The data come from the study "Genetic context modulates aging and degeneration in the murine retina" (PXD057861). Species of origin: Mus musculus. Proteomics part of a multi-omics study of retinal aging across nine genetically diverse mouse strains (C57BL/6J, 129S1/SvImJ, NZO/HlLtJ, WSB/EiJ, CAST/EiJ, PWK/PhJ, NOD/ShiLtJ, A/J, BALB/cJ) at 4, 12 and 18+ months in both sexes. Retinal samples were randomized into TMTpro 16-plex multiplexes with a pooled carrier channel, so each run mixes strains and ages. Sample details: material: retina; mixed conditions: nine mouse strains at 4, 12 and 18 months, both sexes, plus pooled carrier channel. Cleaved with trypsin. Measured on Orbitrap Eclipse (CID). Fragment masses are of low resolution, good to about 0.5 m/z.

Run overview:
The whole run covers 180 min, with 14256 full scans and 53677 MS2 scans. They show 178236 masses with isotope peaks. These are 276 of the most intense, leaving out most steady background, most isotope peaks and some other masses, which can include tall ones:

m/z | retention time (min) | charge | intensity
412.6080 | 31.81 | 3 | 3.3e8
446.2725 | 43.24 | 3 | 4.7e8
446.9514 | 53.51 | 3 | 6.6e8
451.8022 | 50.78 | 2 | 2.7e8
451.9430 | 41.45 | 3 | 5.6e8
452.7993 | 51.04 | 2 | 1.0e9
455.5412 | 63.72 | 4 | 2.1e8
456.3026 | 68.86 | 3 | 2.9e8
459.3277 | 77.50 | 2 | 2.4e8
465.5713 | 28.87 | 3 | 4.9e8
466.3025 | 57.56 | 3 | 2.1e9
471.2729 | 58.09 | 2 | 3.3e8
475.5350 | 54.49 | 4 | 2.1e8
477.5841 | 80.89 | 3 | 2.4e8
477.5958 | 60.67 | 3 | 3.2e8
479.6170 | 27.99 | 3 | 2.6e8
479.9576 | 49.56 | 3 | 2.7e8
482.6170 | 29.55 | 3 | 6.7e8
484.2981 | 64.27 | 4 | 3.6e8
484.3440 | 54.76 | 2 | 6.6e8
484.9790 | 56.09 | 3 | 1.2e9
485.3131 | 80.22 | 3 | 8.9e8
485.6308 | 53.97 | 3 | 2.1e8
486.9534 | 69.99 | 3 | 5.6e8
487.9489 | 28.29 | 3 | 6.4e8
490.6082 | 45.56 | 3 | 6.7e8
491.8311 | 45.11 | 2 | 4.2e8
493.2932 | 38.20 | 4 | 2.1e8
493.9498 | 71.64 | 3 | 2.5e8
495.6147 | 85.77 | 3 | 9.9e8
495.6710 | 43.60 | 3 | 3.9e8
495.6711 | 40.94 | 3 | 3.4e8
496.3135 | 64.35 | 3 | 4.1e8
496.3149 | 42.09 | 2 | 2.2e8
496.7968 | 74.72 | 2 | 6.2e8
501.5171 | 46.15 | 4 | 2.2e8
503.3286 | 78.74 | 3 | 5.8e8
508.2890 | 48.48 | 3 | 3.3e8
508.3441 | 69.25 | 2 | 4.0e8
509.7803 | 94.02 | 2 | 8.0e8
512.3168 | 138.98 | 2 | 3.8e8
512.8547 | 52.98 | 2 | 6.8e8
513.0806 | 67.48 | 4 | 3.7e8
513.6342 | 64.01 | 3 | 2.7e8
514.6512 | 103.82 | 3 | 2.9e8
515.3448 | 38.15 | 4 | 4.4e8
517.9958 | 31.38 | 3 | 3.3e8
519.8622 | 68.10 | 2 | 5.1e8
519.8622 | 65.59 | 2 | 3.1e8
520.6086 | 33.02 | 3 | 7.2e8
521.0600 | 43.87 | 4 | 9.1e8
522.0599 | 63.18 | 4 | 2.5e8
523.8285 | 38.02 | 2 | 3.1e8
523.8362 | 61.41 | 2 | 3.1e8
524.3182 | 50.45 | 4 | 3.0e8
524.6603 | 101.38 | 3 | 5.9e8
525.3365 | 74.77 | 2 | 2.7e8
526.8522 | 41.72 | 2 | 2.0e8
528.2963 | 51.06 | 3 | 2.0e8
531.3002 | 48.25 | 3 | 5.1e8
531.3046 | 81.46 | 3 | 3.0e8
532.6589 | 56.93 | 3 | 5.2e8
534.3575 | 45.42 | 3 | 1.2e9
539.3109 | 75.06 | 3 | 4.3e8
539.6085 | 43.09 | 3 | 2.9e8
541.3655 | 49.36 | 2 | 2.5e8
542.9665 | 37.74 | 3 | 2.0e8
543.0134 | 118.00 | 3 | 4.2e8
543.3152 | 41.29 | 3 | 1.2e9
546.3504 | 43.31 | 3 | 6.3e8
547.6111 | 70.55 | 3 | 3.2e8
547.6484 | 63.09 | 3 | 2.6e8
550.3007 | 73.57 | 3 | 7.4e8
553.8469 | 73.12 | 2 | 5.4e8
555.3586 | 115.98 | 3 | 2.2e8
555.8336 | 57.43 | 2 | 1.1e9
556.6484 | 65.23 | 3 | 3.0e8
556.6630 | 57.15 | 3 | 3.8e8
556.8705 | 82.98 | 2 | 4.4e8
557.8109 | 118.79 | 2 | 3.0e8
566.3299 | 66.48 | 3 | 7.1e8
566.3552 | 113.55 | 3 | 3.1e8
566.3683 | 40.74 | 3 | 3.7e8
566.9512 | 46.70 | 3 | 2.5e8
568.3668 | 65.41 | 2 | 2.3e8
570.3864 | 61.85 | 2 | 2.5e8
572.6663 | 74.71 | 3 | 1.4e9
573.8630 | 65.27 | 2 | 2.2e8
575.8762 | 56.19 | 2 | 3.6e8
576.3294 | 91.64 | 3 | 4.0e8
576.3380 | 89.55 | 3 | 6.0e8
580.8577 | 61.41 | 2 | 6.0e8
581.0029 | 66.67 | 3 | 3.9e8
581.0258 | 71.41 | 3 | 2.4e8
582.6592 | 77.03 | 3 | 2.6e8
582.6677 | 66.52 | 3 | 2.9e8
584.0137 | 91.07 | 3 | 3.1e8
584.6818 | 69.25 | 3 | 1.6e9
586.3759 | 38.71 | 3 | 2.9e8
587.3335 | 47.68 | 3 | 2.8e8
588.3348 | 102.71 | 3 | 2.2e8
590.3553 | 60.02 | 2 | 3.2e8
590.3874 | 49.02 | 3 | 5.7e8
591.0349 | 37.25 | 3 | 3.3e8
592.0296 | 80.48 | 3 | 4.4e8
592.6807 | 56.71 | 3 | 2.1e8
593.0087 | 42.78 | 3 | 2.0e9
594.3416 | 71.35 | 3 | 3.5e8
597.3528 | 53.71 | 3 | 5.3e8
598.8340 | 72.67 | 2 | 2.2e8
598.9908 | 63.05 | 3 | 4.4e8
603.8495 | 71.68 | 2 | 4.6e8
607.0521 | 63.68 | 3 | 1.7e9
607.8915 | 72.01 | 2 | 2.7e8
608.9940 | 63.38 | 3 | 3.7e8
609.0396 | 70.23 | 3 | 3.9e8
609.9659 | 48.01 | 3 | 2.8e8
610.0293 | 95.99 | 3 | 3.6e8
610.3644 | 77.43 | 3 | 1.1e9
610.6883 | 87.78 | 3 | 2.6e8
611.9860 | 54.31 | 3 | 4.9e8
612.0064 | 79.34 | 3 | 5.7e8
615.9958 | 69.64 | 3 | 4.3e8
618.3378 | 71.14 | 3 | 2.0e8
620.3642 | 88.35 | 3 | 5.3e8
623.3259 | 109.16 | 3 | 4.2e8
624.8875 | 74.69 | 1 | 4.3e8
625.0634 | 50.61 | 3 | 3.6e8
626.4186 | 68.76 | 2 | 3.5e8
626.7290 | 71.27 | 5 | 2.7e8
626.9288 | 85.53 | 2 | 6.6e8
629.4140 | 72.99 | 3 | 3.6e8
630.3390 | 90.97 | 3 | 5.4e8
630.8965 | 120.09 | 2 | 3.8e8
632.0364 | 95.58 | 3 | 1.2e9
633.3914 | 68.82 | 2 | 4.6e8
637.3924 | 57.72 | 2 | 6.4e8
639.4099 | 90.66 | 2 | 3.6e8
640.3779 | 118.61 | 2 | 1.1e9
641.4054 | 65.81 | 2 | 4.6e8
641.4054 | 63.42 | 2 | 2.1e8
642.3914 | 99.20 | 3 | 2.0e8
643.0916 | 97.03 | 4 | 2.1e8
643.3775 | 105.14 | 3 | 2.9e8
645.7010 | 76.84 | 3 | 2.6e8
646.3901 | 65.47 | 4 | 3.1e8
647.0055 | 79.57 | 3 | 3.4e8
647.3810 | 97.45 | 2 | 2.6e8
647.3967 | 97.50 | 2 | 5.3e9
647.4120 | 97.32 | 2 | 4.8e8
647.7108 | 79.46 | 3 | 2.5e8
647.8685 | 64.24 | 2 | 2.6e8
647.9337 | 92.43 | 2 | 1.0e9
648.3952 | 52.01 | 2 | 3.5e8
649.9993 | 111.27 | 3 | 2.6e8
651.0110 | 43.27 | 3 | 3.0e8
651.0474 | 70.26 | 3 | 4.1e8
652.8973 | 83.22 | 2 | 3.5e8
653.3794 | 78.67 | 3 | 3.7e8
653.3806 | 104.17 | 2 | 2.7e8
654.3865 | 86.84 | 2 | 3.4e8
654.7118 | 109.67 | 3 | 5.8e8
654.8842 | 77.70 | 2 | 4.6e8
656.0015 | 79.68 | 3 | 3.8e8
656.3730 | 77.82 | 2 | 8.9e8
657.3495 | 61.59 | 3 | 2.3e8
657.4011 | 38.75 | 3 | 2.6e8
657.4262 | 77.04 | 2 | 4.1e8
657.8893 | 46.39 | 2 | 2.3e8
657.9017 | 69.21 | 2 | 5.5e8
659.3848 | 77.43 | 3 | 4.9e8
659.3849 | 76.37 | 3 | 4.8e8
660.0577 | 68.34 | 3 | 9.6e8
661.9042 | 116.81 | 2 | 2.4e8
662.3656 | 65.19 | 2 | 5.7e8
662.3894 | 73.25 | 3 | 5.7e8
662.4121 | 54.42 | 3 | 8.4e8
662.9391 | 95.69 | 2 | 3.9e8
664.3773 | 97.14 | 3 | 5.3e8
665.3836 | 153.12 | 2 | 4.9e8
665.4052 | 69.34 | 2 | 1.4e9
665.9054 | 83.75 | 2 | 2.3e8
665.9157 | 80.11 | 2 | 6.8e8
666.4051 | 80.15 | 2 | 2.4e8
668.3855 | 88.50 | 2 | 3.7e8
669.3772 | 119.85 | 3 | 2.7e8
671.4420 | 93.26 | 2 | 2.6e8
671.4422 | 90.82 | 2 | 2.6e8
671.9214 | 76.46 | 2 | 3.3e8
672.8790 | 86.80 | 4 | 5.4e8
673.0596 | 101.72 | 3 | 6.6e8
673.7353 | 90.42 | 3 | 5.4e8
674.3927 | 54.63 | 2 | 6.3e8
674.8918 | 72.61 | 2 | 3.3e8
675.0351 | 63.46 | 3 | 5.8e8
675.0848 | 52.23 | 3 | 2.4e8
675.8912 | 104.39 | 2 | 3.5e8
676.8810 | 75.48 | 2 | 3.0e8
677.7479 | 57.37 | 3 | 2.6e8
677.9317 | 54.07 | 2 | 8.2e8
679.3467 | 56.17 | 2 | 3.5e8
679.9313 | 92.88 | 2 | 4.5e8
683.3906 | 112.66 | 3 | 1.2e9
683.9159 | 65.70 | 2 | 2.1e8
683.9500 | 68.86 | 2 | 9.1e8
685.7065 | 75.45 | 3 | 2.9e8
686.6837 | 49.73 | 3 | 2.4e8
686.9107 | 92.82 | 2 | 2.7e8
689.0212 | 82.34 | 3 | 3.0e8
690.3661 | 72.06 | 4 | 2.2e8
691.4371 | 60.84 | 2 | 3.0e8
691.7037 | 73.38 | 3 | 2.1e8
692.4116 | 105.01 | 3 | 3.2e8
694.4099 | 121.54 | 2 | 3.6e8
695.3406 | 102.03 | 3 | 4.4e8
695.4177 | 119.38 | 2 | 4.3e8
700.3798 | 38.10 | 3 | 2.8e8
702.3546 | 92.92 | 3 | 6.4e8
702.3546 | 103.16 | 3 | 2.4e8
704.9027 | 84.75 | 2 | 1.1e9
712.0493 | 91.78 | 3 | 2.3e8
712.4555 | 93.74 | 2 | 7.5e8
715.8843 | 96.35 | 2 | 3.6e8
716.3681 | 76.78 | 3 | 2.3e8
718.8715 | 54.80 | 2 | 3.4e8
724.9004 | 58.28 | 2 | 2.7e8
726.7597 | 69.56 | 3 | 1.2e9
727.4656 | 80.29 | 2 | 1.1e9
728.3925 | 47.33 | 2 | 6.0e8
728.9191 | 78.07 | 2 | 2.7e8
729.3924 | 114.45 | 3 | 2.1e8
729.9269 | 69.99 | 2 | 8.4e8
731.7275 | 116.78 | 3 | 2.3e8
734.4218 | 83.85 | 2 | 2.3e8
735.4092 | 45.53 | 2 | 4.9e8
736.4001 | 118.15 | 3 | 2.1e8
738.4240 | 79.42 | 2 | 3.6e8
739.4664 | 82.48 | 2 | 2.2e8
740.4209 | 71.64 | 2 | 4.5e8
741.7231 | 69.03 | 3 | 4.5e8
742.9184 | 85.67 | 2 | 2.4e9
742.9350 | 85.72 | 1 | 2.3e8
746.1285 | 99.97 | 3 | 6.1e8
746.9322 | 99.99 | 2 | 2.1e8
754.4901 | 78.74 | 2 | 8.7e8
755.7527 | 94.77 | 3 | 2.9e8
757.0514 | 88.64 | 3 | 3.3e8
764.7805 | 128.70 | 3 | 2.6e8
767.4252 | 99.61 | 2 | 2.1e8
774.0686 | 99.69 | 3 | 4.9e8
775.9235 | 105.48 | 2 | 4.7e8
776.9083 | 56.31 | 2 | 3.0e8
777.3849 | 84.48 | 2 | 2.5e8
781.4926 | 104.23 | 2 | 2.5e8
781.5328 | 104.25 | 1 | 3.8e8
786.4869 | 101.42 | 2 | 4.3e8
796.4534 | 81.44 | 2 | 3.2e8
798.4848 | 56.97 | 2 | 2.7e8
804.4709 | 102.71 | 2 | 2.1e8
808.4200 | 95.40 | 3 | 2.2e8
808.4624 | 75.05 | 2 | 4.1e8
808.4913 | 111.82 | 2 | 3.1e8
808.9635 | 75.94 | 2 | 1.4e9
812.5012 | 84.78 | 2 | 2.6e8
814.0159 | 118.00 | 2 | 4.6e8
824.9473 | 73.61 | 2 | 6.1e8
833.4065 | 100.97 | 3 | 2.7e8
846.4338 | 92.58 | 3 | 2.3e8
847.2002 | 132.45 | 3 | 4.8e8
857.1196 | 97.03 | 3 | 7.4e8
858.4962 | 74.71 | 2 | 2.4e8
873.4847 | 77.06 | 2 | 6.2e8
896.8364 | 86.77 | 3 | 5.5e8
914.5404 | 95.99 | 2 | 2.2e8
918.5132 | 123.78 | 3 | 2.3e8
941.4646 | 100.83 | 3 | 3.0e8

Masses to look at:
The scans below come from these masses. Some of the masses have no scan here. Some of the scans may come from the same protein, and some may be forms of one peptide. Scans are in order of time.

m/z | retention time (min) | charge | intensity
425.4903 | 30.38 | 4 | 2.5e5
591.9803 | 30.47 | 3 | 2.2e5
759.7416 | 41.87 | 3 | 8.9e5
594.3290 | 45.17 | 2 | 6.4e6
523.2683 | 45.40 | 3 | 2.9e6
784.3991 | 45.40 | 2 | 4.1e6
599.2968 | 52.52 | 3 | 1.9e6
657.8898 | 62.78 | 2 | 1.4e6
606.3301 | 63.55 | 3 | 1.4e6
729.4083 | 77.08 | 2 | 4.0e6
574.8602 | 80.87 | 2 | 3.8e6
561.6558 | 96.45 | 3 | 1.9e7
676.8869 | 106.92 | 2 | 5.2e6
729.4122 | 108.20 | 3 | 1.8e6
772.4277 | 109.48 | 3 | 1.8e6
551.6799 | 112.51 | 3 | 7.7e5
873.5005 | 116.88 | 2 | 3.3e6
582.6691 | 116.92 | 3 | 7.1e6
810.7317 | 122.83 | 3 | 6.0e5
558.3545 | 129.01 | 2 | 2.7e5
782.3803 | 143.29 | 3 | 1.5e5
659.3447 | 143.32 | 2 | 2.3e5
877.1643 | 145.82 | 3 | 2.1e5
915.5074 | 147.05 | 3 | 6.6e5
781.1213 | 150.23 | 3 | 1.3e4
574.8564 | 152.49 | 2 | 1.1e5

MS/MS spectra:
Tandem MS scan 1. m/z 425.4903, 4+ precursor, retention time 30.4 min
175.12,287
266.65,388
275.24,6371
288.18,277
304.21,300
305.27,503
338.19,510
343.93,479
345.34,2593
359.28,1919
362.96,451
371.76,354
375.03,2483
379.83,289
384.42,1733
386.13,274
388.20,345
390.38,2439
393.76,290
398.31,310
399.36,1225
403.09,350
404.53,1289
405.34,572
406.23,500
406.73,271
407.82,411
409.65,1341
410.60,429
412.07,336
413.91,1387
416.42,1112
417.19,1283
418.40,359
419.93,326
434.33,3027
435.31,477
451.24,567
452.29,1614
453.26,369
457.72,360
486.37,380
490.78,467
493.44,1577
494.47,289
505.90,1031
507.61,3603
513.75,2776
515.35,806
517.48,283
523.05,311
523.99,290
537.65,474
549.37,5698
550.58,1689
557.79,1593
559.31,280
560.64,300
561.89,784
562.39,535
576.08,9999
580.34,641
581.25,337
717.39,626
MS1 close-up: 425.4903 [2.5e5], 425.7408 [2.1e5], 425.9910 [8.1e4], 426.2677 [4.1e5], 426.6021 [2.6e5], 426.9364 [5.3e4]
Candidates, best first:
#1 (+304.21)-EVRPQVHPNYR [0.99]
From: V-type proton ATPase subunit G 2 (Atp6v1g2, Q9WTT4)
Assignments:
175.12: y1
275.24: y4++
338.19: y2
345.34: b3++
434.33: b1
452.29: y3
453.26: y3 isotope
505.90: y8++
507.61: b6++
515.35: b2-H2O
549.37: y4
576.08: b7++

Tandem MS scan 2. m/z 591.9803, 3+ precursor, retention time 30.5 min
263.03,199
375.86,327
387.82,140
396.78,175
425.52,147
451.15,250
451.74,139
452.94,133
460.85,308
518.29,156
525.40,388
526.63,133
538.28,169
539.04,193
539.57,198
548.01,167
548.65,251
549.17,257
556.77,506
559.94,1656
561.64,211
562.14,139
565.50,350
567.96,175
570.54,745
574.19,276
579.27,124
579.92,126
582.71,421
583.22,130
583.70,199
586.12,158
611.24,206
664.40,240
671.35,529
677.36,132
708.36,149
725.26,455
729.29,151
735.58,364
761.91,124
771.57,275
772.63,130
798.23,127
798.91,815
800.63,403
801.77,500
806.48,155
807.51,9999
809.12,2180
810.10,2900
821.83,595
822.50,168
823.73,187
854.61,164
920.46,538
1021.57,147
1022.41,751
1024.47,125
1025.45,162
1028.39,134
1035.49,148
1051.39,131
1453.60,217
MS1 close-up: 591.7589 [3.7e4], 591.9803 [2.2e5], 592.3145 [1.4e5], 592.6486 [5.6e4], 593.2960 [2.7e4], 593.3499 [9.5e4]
Candidates, best first:
#1 (+304.21)-C(+57.02)REVAENC(+57.02)K(+304.21) [0.90]
From: Isocitrate dehydrogenase [NAD] subunit alpha, mitochondrial (Idh3a, Q9D6R2)
Assignments:
375.86: b3++
451.15: y1
460.85: b5++
525.40: b6++
611.24: y2
725.26: y3
920.46: b5

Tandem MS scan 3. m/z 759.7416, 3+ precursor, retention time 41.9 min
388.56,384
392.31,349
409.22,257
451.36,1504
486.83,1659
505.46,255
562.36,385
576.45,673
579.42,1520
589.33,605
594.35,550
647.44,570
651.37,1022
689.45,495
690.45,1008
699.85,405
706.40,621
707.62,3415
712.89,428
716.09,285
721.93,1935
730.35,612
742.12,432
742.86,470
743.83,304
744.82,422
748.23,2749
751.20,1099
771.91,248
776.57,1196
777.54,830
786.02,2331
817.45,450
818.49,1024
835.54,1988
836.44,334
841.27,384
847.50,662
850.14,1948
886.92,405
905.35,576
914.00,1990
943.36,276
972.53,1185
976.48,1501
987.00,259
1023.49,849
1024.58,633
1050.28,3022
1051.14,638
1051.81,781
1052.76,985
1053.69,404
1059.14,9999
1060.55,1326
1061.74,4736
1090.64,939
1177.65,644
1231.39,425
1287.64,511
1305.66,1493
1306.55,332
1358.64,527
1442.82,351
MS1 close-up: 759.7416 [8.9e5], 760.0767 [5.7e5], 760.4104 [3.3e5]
Candidates, best first:
#1 (+304.21)-SLAAEAENSQHQQQK(+304.21) [0.99]
From: Protein 4.1 (Epb41, P48193)
Assignments:
392.31: b1
451.36: y1
486.83: y5++
505.46: b2
576.45: b3
579.42: y2
589.33: b9++
594.35: y7++
647.44: b4
651.37: y8++
689.45: y3-H2O
690.45: y3-NH3
707.62: y3
712.89: b11-H2O++
716.09: y9++
721.93: b11++
751.20: y10++
776.57: b5
786.02: b12++
818.49: y4-NH3
835.54: y4
836.44: y4 isotope
847.50: b6
850.14: b13++
886.92: y13++
914.00: b14++
972.53: y5
976.48: b7
1090.64: b8
1177.65: b9
1305.66: b10
1306.55: b10 isotope
1442.82: b11

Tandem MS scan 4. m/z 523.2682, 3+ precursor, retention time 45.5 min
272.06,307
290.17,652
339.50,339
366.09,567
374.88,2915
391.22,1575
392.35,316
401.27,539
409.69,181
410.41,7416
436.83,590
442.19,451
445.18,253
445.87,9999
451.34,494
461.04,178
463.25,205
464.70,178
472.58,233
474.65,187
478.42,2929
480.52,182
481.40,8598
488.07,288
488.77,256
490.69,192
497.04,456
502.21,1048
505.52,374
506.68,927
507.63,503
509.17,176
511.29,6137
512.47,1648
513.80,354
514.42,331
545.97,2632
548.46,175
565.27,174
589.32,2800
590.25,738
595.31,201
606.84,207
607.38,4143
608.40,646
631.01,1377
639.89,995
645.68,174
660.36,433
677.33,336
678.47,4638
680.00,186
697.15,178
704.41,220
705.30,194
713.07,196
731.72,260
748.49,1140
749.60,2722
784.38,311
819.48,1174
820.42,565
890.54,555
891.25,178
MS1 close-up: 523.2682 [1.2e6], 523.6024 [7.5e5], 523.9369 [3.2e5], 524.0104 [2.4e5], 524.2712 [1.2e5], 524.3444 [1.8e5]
Candidates, best first:
#1 (+304.21)-SLDGAAAAESTDR [0.99]
From: Protein 4.1 (Epb41, P48193)
Assignments:
290.17: y2
374.88: b5++
391.22: y3
410.41: b6++
445.87: b7++
478.42: y4
481.40: b8++
505.52: b2
545.97: b9++
607.38: y5
608.40: y5 isotope
631.01: b11-H2O++
639.89: b11++
678.47: y6
748.49: b5
819.48: b6
890.54: b7

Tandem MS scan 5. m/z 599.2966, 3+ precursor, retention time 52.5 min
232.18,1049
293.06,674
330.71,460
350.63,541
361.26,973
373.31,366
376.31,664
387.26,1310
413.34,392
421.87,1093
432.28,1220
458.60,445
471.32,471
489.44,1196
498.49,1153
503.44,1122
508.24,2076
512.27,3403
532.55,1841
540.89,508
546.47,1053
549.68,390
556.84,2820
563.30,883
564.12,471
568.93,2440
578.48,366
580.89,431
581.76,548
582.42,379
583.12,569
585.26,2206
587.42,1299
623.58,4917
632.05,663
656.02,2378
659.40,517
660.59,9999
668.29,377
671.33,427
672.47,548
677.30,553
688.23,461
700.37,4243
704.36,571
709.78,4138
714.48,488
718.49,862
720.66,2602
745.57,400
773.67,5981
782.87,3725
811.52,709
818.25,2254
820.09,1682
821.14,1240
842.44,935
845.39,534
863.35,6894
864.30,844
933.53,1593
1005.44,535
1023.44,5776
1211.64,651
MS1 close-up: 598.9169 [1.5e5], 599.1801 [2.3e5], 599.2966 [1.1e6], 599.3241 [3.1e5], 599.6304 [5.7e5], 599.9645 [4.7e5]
Candidates, best first:
#1 (+304.21)-ALGNIC(+57.02)YDSHEGR [0.99]
From: Rap1 GTPase-GDP dissociation stimulator 1 (Rap1gds1, E9Q912)
Assignments:
232.18: y2
350.63: y6++
361.26: y3
376.31: b1
387.26: b5++
432.28: y7++
471.32: b2-H2O
489.44: b2
498.49: y4
503.44: y8-H2O++
512.27: y8++
546.47: b3
568.93: y9++
585.26: y5
660.59: b4
700.37: y6
718.49: b10++
745.57: a5
773.67: b5
782.87: b11++
811.52: b12++
845.39: y7-H2O
863.35: y7
864.30: y7 isotope
933.53: b6
1005.44: y8-H2O
1023.44: y8
1211.64: b8

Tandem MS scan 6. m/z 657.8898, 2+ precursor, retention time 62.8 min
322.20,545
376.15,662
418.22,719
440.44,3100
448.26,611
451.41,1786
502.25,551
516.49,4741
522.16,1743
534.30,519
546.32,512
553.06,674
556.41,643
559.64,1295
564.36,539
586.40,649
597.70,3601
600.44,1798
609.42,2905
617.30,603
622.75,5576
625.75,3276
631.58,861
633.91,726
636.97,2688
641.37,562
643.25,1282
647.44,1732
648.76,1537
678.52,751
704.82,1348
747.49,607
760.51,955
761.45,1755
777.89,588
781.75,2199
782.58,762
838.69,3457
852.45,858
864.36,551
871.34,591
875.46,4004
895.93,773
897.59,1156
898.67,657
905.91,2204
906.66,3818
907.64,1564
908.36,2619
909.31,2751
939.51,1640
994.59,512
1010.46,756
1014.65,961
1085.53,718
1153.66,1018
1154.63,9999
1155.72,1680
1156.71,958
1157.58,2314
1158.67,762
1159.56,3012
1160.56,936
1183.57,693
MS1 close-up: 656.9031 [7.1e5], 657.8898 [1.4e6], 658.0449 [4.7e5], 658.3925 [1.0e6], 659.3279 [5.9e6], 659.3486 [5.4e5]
Candidates, best first:
#1 (+304.21)-ASALIDRPAP [0.99]
From: Protein 4.1 (Epb41, P48193) (or a close relative)
Assignments:
376.15: b1
440.44: y4
516.49: b7++ or b3-H2O
534.30: b3
600.44: b9++
647.44: b4
648.76: parent-H2O++
760.51: b5
852.45: y8
875.46: b6
939.51: y9
1014.65: b7-NH3

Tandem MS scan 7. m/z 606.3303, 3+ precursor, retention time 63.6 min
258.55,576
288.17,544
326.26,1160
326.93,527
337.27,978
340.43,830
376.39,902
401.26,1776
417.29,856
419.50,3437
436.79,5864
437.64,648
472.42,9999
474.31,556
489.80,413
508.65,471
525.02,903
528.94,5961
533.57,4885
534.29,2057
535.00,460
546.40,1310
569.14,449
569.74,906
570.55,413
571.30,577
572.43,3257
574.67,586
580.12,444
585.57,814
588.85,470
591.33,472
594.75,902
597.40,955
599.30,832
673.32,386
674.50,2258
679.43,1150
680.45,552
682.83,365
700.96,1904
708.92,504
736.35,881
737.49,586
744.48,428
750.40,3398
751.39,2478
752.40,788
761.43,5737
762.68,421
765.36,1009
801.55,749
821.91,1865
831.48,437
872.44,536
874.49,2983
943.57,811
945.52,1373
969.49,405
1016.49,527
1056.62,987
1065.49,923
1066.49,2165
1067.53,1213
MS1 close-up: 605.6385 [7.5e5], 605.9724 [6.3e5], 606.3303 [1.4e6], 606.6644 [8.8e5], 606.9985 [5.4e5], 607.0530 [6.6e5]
Candidates, best first:
#1 (+304.21)-APEAQAAISQEELR [0.99]
From: Visual system homeobox 2 (Vsx2, Q61412)
Assignments:
288.17: y2
376.39: b1
401.26: b5++
417.29: y3
436.79: b6++
472.42: b7++
528.94: b8++
546.40: y4
572.43: b9++
673.32: b4
674.50: y5
700.96: b11++
744.48: y6-NH3
761.43: y6
765.36: b12++
801.55: b5
821.91: b13++
872.44: b6
874.49: y7
943.57: b7
945.52: y8
1016.49: y9
1056.62: b8

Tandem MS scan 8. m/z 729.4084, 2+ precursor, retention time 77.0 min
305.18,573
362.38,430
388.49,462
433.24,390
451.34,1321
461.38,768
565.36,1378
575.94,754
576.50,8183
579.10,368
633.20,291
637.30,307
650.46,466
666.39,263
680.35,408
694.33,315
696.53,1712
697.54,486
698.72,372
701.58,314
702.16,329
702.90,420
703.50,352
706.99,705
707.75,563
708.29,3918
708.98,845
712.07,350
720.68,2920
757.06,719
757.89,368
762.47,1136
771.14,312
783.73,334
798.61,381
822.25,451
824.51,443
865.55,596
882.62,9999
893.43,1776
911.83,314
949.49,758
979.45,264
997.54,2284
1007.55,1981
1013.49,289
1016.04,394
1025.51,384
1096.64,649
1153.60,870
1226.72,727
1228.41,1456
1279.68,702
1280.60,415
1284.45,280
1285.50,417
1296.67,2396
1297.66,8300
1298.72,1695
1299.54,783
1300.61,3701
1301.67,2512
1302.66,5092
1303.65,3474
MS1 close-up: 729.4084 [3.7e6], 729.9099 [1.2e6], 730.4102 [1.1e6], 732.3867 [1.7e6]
Candidates, best first:
#1 (+304.21)-GVDWMNK(+304.21) [0.99]
From: NADH dehydrogenase [ubiquinone] flavoprotein 1, mitochondrial (Ndufv1, Q91YT0)
Assignments:
362.38: b1
451.34: y1
461.38: b2
565.36: y2
576.50: b3
696.53: y3
697.54: y3 isotope
720.68: parent-H2O++
762.47: b4
882.62: y4
893.43: b5
997.54: y5
1007.55: b6
1096.64: y6

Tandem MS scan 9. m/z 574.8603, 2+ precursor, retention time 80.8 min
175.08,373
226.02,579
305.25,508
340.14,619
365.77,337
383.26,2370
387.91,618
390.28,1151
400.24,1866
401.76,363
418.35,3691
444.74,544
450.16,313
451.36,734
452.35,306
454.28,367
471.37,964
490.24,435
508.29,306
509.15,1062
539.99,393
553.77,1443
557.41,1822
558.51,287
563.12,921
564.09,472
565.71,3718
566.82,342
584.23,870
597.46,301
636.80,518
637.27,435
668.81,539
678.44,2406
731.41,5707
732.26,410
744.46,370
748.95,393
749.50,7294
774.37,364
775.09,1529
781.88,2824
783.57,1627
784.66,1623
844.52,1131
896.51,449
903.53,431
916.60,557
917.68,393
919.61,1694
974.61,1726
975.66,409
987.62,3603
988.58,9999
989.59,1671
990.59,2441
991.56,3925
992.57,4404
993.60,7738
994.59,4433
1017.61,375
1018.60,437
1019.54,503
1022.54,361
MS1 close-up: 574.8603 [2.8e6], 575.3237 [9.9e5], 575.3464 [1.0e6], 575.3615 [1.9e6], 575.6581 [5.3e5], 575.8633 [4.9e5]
Candidates, best first:
#1 (+304.21)-LFLAPGAR [0.99]
From: Regulator of G-protein signaling 9 (Rgs9, O54828)
Assignments:
175.08: y1
383.26: y4-NH3
390.28: a1
400.24: y4
418.35: b1
454.28: y5-NH3
471.37: y5
565.71: parent-H2O++
584.23: y6
678.44: b3
731.41: y7
732.26: y7 isotope
749.50: b4
903.53: b6
974.61: b7
975.66: b7 isotope

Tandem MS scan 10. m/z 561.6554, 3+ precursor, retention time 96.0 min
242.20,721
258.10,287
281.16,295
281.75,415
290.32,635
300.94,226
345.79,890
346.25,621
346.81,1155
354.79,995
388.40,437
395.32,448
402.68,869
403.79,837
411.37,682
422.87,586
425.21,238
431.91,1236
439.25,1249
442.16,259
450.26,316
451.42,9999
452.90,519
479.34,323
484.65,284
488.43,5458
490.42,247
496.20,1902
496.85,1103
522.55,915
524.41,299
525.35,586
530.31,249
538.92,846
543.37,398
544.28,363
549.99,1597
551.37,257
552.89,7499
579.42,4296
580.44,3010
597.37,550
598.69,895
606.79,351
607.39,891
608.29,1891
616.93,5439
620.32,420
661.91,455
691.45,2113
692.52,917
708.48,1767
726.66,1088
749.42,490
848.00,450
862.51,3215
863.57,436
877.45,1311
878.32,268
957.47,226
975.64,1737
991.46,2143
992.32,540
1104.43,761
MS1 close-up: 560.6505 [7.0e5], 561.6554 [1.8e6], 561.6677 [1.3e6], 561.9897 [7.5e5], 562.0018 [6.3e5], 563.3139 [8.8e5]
Candidates, best first:
#1 (+304.21)-WEAWNLQK(+304.21) [0.99]
From: Acyl-CoA-binding domain-containing protein 7 (Acbd7, Q9D258)
Assignments:
290.32: y2++
346.81: y3++
439.25: b4++
451.42: y1
496.20: b5++
496.85: y5++
552.89: b6++
579.42: y2
616.93: b7++
620.32: b2
691.45: b3
692.52: y3
877.45: b4
878.32: b4 isotope
975.64: y5-NH3
991.46: b5
992.32: b5 isotope

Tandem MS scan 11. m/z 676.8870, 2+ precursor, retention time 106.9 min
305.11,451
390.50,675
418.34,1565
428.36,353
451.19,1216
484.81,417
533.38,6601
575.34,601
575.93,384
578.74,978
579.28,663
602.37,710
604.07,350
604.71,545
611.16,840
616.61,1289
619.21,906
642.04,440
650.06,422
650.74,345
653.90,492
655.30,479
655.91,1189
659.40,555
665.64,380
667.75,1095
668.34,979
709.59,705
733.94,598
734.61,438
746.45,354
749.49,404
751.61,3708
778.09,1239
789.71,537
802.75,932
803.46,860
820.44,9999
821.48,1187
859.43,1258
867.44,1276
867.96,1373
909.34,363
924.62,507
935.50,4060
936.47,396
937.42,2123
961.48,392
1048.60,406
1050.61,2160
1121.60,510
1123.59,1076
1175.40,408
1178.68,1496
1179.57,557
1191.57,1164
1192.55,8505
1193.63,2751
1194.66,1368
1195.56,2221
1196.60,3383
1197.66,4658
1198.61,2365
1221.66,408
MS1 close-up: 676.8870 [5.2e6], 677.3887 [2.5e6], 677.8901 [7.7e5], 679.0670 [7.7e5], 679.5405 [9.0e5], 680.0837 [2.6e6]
Candidates, best first:
#1 (+304.21)-IDAFWLQR [0.99]
From: U5 small nuclear ribonucleoprotein 200 kDa helicase (Snrnp200, Q6P4T2)
Assignments:
418.34: b1
533.38: b2
602.37: y4
667.75: parent-H2O++
749.49: y5
751.61: b4
803.46: y6-NH3
820.44: y6
821.48: y6 isotope
935.50: y7
936.47: y7 isotope
937.42: b5
1050.61: b6
1178.68: b7
1179.57: b7 isotope

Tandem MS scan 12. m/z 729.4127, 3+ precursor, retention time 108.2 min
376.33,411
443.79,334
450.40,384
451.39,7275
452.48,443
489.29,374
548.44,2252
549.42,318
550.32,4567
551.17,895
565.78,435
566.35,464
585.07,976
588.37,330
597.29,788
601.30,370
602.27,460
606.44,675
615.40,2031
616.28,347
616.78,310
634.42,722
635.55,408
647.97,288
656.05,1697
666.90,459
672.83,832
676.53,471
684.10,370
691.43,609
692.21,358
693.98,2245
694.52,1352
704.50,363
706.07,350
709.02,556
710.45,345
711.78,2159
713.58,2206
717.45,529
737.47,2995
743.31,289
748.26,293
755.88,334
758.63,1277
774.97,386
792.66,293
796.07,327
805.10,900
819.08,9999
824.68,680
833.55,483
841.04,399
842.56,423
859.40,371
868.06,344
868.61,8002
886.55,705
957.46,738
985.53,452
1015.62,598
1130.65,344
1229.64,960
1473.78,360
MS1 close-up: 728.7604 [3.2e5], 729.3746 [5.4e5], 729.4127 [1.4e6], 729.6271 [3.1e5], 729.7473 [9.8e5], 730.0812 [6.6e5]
Candidates, best first:
#1 (+304.21)-ALLGVQEDVDEYVK(+304.21) [0.99]
From: Reticulocalbin-2 (Rcn2, Q8BP92)
Assignments:
376.33: b1
451.39: y1
452.48: y1 isotope
489.29: b2
550.32: y2
551.17: y2 isotope
565.78: b8++
602.27: b3
615.40: b9++
672.83: b10++
713.58: y3
737.47: b11++
758.63: b5
819.08: b12++
842.56: y4
868.61: b13++
886.55: b6
957.46: y5
1015.62: b7
1130.65: b8
1229.64: b9
1473.78: b11

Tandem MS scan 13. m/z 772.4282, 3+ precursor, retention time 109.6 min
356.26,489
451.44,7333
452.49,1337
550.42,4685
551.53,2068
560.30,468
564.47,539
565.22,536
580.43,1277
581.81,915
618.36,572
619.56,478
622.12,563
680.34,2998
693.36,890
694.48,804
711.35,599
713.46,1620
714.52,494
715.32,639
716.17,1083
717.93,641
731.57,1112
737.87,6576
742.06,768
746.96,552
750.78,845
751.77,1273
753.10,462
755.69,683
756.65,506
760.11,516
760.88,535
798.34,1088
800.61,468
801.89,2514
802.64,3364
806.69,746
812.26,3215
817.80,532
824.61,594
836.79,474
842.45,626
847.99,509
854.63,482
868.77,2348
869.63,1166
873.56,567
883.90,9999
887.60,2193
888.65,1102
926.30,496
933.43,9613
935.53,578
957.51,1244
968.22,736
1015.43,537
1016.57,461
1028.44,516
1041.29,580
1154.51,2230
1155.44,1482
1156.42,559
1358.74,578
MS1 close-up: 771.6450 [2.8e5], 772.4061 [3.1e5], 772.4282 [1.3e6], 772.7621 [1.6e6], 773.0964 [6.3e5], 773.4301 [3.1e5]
Against scan 12, this peptide measures about 129.05 Da heavier. Shared peaks include that scan's y1, y2, y3, y4 and y5. Moved by the same mass, divided by the ion's charge: that scan's b2 to 618.36 (b3 here), b3 to 731.57 (b4 here), b5 to 887.60 (b6 here), b9 to 1358.74 (b10 here), b9++ to 680.34 (b10++ here).
Candidates, best first:
#1 (+304.21)-EALLGVQEDVDEYVK(+304.21) [0.99]
From: Reticulocalbin-2 (Rcn2, Q8BP92)
Assignments:
451.44: y1
452.49: y1 isotope
550.42: y2
551.53: y2 isotope
618.36: b3
680.34: b10++
713.46: y3
714.52: y3 isotope
731.57: b4
737.87: b11++
801.89: b12++
824.61: y4-H2O
842.45: y4
883.90: b13++
887.60: b6
888.65: b6 isotope
933.43: b14++
957.51: y5
1358.74: b10

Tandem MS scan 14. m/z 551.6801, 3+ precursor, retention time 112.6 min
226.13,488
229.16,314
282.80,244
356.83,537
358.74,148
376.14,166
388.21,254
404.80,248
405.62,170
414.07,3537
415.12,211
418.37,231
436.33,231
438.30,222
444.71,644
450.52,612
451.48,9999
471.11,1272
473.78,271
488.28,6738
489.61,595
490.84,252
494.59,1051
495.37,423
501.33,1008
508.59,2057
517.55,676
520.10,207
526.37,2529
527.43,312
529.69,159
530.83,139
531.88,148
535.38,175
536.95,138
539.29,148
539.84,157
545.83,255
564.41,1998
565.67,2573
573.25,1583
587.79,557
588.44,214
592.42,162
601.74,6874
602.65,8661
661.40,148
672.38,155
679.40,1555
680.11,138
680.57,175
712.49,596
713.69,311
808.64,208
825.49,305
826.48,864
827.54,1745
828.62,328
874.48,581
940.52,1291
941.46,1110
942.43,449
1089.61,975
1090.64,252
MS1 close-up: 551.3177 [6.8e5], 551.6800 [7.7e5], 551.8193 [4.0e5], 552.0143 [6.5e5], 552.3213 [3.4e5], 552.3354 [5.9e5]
Candidates, best first:
#1 (+304.21)-IALPQFDIK(+304.21) [0.99]
From: Glycine receptor subunit beta (Glrb, P48168)
Assignments:
226.13: y1++
282.80: y2++
404.80: y4-H2O++
414.07: y4++ or b5++
418.37: b1
451.48: y1
488.28: b6++
526.37: y6++
564.41: y2
601.74: b8++
679.40: y3
826.48: y4
827.54: b5
828.62: b5 isotope
1089.61: b7
1090.64: b7 isotope

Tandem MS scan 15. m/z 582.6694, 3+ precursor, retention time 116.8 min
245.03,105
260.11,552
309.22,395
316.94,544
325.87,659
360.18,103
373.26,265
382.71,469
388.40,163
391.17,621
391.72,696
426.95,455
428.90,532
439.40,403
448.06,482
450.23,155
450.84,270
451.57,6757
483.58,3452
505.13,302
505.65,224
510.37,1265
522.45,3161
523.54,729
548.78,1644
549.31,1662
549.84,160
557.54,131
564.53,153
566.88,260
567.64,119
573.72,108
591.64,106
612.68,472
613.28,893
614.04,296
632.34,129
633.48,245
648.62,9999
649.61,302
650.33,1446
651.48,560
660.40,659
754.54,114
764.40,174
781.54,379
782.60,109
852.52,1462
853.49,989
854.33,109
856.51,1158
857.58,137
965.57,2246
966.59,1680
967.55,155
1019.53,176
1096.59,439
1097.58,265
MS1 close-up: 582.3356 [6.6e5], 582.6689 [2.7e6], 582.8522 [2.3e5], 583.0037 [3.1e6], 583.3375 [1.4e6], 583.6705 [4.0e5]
Candidates, best first:
#1 (+304.21)-WDFVIMQAK(+304.21) [0.99]
From: Regulator of G-protein signaling 9 (Rgs9, O54828)
Assignments:
325.87: y3++
426.95: b4++
448.06: y5++
451.57: y1
483.58: b5++
522.45: y2
523.54: y2 isotope
548.78: b6++
613.28: b7++
633.48: y3-NH3
648.62: b8++
650.33: y3
651.48: y3 isotope
781.54: y4
782.60: y4 isotope
852.52: b4
853.49: b4 isotope
965.57: b5
966.59: b5 isotope
1096.59: b6
1097.58: b6 isotope

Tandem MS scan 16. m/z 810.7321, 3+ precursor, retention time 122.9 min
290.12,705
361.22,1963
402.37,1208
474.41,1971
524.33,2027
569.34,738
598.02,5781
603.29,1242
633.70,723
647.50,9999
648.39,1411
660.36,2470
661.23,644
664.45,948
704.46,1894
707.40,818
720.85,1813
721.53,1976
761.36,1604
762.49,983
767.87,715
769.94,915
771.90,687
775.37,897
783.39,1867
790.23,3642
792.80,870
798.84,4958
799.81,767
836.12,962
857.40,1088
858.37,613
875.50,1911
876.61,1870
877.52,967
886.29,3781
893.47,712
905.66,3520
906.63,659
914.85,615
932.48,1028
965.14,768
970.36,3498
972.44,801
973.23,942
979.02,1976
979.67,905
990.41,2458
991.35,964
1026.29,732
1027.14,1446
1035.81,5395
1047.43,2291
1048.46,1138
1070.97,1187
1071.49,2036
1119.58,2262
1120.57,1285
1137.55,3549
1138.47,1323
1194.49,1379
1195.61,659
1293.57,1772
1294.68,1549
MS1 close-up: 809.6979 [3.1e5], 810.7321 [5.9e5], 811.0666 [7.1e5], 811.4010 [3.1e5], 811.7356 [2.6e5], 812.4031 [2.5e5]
Candidates, best first:
#1 (+304.21)-DGNLVEDFVFDGGTGEIADR [0.99]
From: L-2-hydroxyglutarate dehydrogenase, mitochondrial (L2hgdh, Q91YP0)
Assignments:
290.12: y2
361.22: y3
402.37: b5++
474.41: y4
569.34: y11++
598.02: b8++
603.29: y5
647.50: b9++
660.36: y6
661.23: y6 isotope
704.46: b4
720.85: b10++
761.36: y7
762.49: y7 isotope
857.40: y9-H2O
858.37: y9-H2O isotope
875.50: y9
886.29: b14++
905.66: b15-H2O++
932.48: b6
972.44: y10-H2O
979.02: b16++
990.41: y10
991.35: y10 isotope
1035.81: b17++
1047.43: b7
1048.46: b7 isotope
1070.97: b18++
1119.58: b19-H2O++ or y11-H2O
1137.55: y11
1138.47: y11 isotope
1194.49: b8
1195.61: b8 isotope
1293.57: b9
1294.68: b9 isotope

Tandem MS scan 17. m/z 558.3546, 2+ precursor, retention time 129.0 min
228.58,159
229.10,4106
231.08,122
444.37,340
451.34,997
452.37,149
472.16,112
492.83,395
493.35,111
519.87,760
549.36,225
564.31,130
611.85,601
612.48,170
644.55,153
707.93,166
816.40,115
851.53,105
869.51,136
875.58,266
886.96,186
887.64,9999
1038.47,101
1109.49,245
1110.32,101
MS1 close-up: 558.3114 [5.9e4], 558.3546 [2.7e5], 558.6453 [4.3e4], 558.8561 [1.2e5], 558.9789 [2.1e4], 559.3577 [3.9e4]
Candidates, best first:
#1 (+304.21)-LLLDGAPL [0.60]
From: Haloacid dehalogenase-like hydrolase domain-containing protein 2 (Hdhd2, Q3UGR5), if the peptide is right
Assignments:
229.10: y2
549.36: parent-H2O++
887.64: b6

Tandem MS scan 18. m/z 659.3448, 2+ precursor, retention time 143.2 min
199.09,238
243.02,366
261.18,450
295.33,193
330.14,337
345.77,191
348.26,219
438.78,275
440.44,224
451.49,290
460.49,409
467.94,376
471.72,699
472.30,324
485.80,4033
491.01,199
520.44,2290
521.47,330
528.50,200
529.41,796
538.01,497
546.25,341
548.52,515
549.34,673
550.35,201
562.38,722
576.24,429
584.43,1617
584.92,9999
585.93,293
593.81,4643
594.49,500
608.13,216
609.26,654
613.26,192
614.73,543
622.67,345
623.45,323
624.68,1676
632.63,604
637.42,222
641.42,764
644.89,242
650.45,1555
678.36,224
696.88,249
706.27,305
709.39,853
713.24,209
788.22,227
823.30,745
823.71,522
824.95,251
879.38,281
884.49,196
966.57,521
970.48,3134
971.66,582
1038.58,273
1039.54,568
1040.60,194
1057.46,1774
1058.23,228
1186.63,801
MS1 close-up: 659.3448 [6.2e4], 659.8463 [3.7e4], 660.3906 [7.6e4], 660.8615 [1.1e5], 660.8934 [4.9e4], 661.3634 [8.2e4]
Candidates, best first:
#1 (+304.21)-WAFNFSEL [0.99]
From: Regulator of G-protein signaling 9 (Rgs9, O54828)
Assignments:
243.02: y2-H2O
261.18: y2
330.14: y3-H2O
348.26: y3
562.38: b2
609.26: y5
650.45: parent-H2O++
709.39: b3
823.30: b4
970.48: b5
971.66: b5 isotope
1039.54: b6-H2O
1057.46: b6
1186.63: b7

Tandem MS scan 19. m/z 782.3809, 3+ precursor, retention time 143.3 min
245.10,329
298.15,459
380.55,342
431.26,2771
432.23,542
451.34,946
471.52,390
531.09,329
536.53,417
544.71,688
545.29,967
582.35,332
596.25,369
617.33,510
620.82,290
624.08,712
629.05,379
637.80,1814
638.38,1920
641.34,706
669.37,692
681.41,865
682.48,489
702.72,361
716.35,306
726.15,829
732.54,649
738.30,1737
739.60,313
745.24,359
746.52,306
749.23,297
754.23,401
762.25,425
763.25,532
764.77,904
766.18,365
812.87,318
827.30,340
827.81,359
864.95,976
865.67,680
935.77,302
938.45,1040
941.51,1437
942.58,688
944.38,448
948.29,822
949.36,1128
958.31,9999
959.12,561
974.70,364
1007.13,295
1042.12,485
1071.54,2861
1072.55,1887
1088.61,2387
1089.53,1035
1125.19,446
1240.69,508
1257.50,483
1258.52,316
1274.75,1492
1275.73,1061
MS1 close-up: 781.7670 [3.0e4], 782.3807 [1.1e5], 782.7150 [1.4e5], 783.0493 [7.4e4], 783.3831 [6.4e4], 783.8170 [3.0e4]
Candidates, best first:
#1 (+304.21)-FQTPYFWPTQQWPAED [0.99]
From: Regulator of G-protein signaling 9 (Rgs9, O54828)
Assignments:
245.10: y2-H2O
431.26: y4
432.23: y4 isotope
617.33: y5
681.41: b3
682.48: b3 isotope
864.95: b11++
941.51: b5
942.58: b5 isotope
958.31: b12++
1042.12: b14++
1071.54: y9
1072.55: y9 isotope
1088.61: b6
1089.53: b6 isotope
1257.50: y10
1258.52: y10 isotope
1274.75: b7
1275.73: b7 isotope

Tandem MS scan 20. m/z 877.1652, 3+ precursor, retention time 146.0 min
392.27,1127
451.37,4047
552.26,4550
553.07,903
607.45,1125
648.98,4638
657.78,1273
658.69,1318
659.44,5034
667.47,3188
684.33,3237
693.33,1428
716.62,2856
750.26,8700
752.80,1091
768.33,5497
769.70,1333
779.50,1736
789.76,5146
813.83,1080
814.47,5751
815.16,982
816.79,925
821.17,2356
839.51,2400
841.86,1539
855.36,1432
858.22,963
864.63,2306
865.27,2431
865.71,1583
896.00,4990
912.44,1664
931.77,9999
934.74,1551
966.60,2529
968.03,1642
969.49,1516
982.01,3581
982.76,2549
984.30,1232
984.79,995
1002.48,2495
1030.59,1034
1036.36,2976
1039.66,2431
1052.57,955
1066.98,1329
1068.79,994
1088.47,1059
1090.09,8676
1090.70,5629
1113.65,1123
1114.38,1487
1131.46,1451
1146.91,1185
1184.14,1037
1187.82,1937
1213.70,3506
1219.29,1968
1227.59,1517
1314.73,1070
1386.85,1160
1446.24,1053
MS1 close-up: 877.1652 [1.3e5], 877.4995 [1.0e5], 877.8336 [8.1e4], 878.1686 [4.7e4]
Candidates, best first:
#1 (+304.21)-GLALGPGPFVTALEYATDTK(+304.21) [0.99]
From: Haloacid dehalogenase-like hydrolase domain-containing protein 2 (Hdhd2, Q3UGR5)
Assignments:
451.37: y1
552.26: y2
553.07: y2 isotope
607.45: b10++
648.98: b11-H2O++
659.44: b4
667.47: y3
684.33: b12-H2O++
693.33: b12++
716.62: b5
750.26: b13++
768.33: y4
814.47: b14++
839.51: y5
896.00: b15++
931.77: b16++
982.01: b17++
1002.48: y6
1030.59: b18-H2O++
1039.66: b18++
1090.09: b19++
1113.65: y7-H2O
1131.46: y7
1213.70: b10
1227.59: y8-NH3
1314.73: b11

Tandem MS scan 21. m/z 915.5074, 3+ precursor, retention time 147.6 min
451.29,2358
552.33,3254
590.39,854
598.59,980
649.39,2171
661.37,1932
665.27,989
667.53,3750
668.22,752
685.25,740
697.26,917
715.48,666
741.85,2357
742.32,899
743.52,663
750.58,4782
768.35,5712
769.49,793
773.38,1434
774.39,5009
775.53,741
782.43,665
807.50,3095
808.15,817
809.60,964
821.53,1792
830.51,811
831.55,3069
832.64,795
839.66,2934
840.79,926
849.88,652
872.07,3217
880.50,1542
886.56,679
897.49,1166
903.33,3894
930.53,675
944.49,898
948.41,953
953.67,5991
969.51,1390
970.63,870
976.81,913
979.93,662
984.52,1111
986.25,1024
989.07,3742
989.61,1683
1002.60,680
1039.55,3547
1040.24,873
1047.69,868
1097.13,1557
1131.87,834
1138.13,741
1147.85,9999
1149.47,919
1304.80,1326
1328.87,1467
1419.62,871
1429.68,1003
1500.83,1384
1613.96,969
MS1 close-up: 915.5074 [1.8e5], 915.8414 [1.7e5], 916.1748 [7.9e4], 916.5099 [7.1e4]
Relative to scan 20, the neutral mass is about 115.03 Da heavier. The peaks in common include scan 20's y1, y2, y3, y4, y5 and y6. Shifted by that mass, divided by the ion's charge: scan 20's b4 to 774.39 (b5 here), b5 to 831.55 (b6 here), b10 to 1328.87 (b11 here), b10++ to 665.27 (b11++ here), b11 to 1429.68 (b12 here).
Candidates, best first:
#1 (+304.21)-DGLALGPGPFVTALEYATDTK(+304.21) [0.99]
From: Haloacid dehalogenase-like hydrolase domain-containing protein 2 (Hdhd2, Q3UGR5)
Assignments:
451.29: y1
552.33: y2
590.39: b3
649.39: y3-H2O
661.37: b4
665.27: b11++
667.53: y3
715.48: b12++
741.85: b13-H2O++
768.35: y4
769.49: y4 isotope
774.39: b5
775.53: b5 isotope
807.50: b14++
821.53: y5-H2O
831.55: b6
832.64: b6 isotope
839.66: y5
840.79: y5 isotope
872.07: b15++
880.50: y13++
944.49: b16-H2O++
953.67: b16++
979.93: b17-H2O++
984.52: y6-H2O
986.25: y16++
989.07: b17++
1002.60: y6
1039.55: b18++
1097.13: b19++
1147.85: b20++
1328.87: b11
1429.68: b12
1500.83: b13
1613.96: b14

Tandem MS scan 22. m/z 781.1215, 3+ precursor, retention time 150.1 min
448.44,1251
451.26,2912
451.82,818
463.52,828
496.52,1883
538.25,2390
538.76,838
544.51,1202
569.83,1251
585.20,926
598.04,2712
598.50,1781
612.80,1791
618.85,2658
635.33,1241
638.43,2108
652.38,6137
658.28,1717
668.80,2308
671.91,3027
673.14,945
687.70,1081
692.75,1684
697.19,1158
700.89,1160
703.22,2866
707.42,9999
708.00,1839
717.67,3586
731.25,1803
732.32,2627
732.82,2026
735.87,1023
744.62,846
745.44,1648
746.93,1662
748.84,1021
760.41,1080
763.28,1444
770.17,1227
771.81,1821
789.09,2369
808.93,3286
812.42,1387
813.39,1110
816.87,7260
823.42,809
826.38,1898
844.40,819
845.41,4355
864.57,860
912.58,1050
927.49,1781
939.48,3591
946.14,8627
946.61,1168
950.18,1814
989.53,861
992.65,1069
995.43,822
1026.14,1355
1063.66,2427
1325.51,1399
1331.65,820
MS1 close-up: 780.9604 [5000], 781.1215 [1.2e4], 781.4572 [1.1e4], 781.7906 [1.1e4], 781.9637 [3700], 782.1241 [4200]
Candidates, best first:
#1 IPC(+57.02)VDAGLISPLVQLLNSK(+304.21) [0.90]
From: Rap1 GTPase-GDP dissociation stimulator 1 (Rap1gds1, E9Q912)
Assignments:
451.26: y1
538.25: y2
585.20: b5
618.85: b12++
635.33: y3-NH3
652.38: y3
668.80: b13++
732.32: b14++
789.09: b15++
826.38: b8
845.41: b16++
939.48: b9
946.14: b18++
989.53: y6-NH3

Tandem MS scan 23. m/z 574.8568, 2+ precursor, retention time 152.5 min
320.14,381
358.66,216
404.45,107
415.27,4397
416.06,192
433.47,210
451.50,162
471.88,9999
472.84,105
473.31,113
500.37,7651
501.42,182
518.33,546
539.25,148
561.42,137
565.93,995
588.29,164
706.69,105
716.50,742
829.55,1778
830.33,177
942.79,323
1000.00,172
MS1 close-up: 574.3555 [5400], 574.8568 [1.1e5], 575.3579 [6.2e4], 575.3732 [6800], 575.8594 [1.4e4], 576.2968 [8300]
Candidates, best first:
#1 (+304.21)-VLAQLLGM [0.90]
From: V-type proton ATPase subunit G 2 (Atp6v1g2, Q9WTT4)
Assignments:
320.14: y3
433.47: y4
565.93: parent-H2O++
716.50: b4
829.55: b5
942.79: b6

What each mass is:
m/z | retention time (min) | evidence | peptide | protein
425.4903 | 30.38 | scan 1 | (+304.21)-EVRPQVHPNYR | Atp6v1g2
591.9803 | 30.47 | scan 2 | (+304.21)-C(+57.02)REVAENC(+57.02)K(+304.21) | Idh3a
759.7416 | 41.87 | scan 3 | (+304.21)-SLAAEAENSQHQQQK(+304.21) | Epb41
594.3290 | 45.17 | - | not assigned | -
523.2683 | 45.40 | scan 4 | (+304.21)-SLDGAAAAESTDR | Epb41
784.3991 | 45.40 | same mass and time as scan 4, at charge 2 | (+304.21)-SLDGAAAAESTDR | Epb41
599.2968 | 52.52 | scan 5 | (+304.21)-ALGNIC(+57.02)YDSHEGR | Rap1gds1
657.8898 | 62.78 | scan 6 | (+304.21)-ASALIDRPAP | Epb41 (or a close relative)
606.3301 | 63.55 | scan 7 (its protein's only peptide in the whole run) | (+304.21)-APEAQAAISQEELR | Vsx2 (rests on one peptide)
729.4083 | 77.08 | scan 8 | (+304.21)-GVDWMNK(+304.21) | Ndufv1
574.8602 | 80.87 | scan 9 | (+304.21)-LFLAPGAR | Rgs9
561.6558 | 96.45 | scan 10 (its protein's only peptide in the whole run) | (+304.21)-WEAWNLQK(+304.21) | Acbd7 (rests on one peptide)
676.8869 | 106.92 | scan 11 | (+304.21)-IDAFWLQR | Snrnp200
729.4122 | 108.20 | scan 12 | (+304.21)-ALLGVQEDVDEYVK(+304.21) | Rcn2
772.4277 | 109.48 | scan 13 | (+304.21)-EALLGVQEDVDEYVK(+304.21) | Rcn2
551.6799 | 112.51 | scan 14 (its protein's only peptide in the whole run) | (+304.21)-IALPQFDIK(+304.21) | Glrb (rests on one peptide)
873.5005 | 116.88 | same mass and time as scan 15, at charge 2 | (+304.21)-WDFVIMQAK(+304.21) | Rgs9
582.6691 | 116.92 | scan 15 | (+304.21)-WDFVIMQAK(+304.21) | Rgs9
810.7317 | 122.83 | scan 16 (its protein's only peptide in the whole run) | (+304.21)-DGNLVEDFVFDGGTGEIADR | L2hgdh (rests on one peptide)
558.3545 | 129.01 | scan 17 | (+304.21)-LLLDGAPL (uncertain) | Hdhd2, if the peptide is right
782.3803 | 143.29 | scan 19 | (+304.21)-FQTPYFWPTQQWPAED | Rgs9
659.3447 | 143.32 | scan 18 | (+304.21)-WAFNFSEL | Rgs9
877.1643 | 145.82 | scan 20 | (+304.21)-GLALGPGPFVTALEYATDTK(+304.21) | Hdhd2
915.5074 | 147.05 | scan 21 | (+304.21)-DGLALGPGPFVTALEYATDTK(+304.21) | Hdhd2
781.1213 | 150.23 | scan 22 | IPC(+57.02)VDAGLISPLVQLLNSK(+304.21) | Rap1gds1
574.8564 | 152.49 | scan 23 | (+304.21)-VLAQLLGM | Atp6v1g2

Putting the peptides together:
- Scans 1 and 23: 2 peptides of V-type proton ATPase subunit G 2 (Atp6v1g2, Q9WTT4). These scans cover residues 95-102 and 105-115 of its 118 residues.
- Scans 3, 4 and 6: 3 peptides of Protein 4.1 (Epb41, P48193). These scans cover residues 6-20, 521-530 and 543-555 of its 858 residues. 1 of the peptides could also come from a close relative.
- Scans 5 and 22: 2 peptides of Rap1 GTPase-GDP dissociation stimulator 1 (Rap1gds1, E9Q912). These scans cover residues 83-101 and 112-124 of its 607 residues.
- Scans 9, 15, 18 and 19: 4 peptides of Regulator of G-protein signaling 9 (Rgs9, O54828). These scans cover residues 103-118, 155-163, 296-303 and 353-360 of its 675 residues.
- Scans 12 and 13: 2 peptides of Reticulocalbin-2 (Rcn2, Q8BP92). These scans cover residues 45-59 of its 320 residues.
- Scans 20 and 21: 2 peptides of Haloacid dehalogenase-like hydrolase domain-containing protein 2 (Hdhd2, Q3UGR5). These scans cover residues 153-173 of its 259 residues. Scan 17 may belong here too.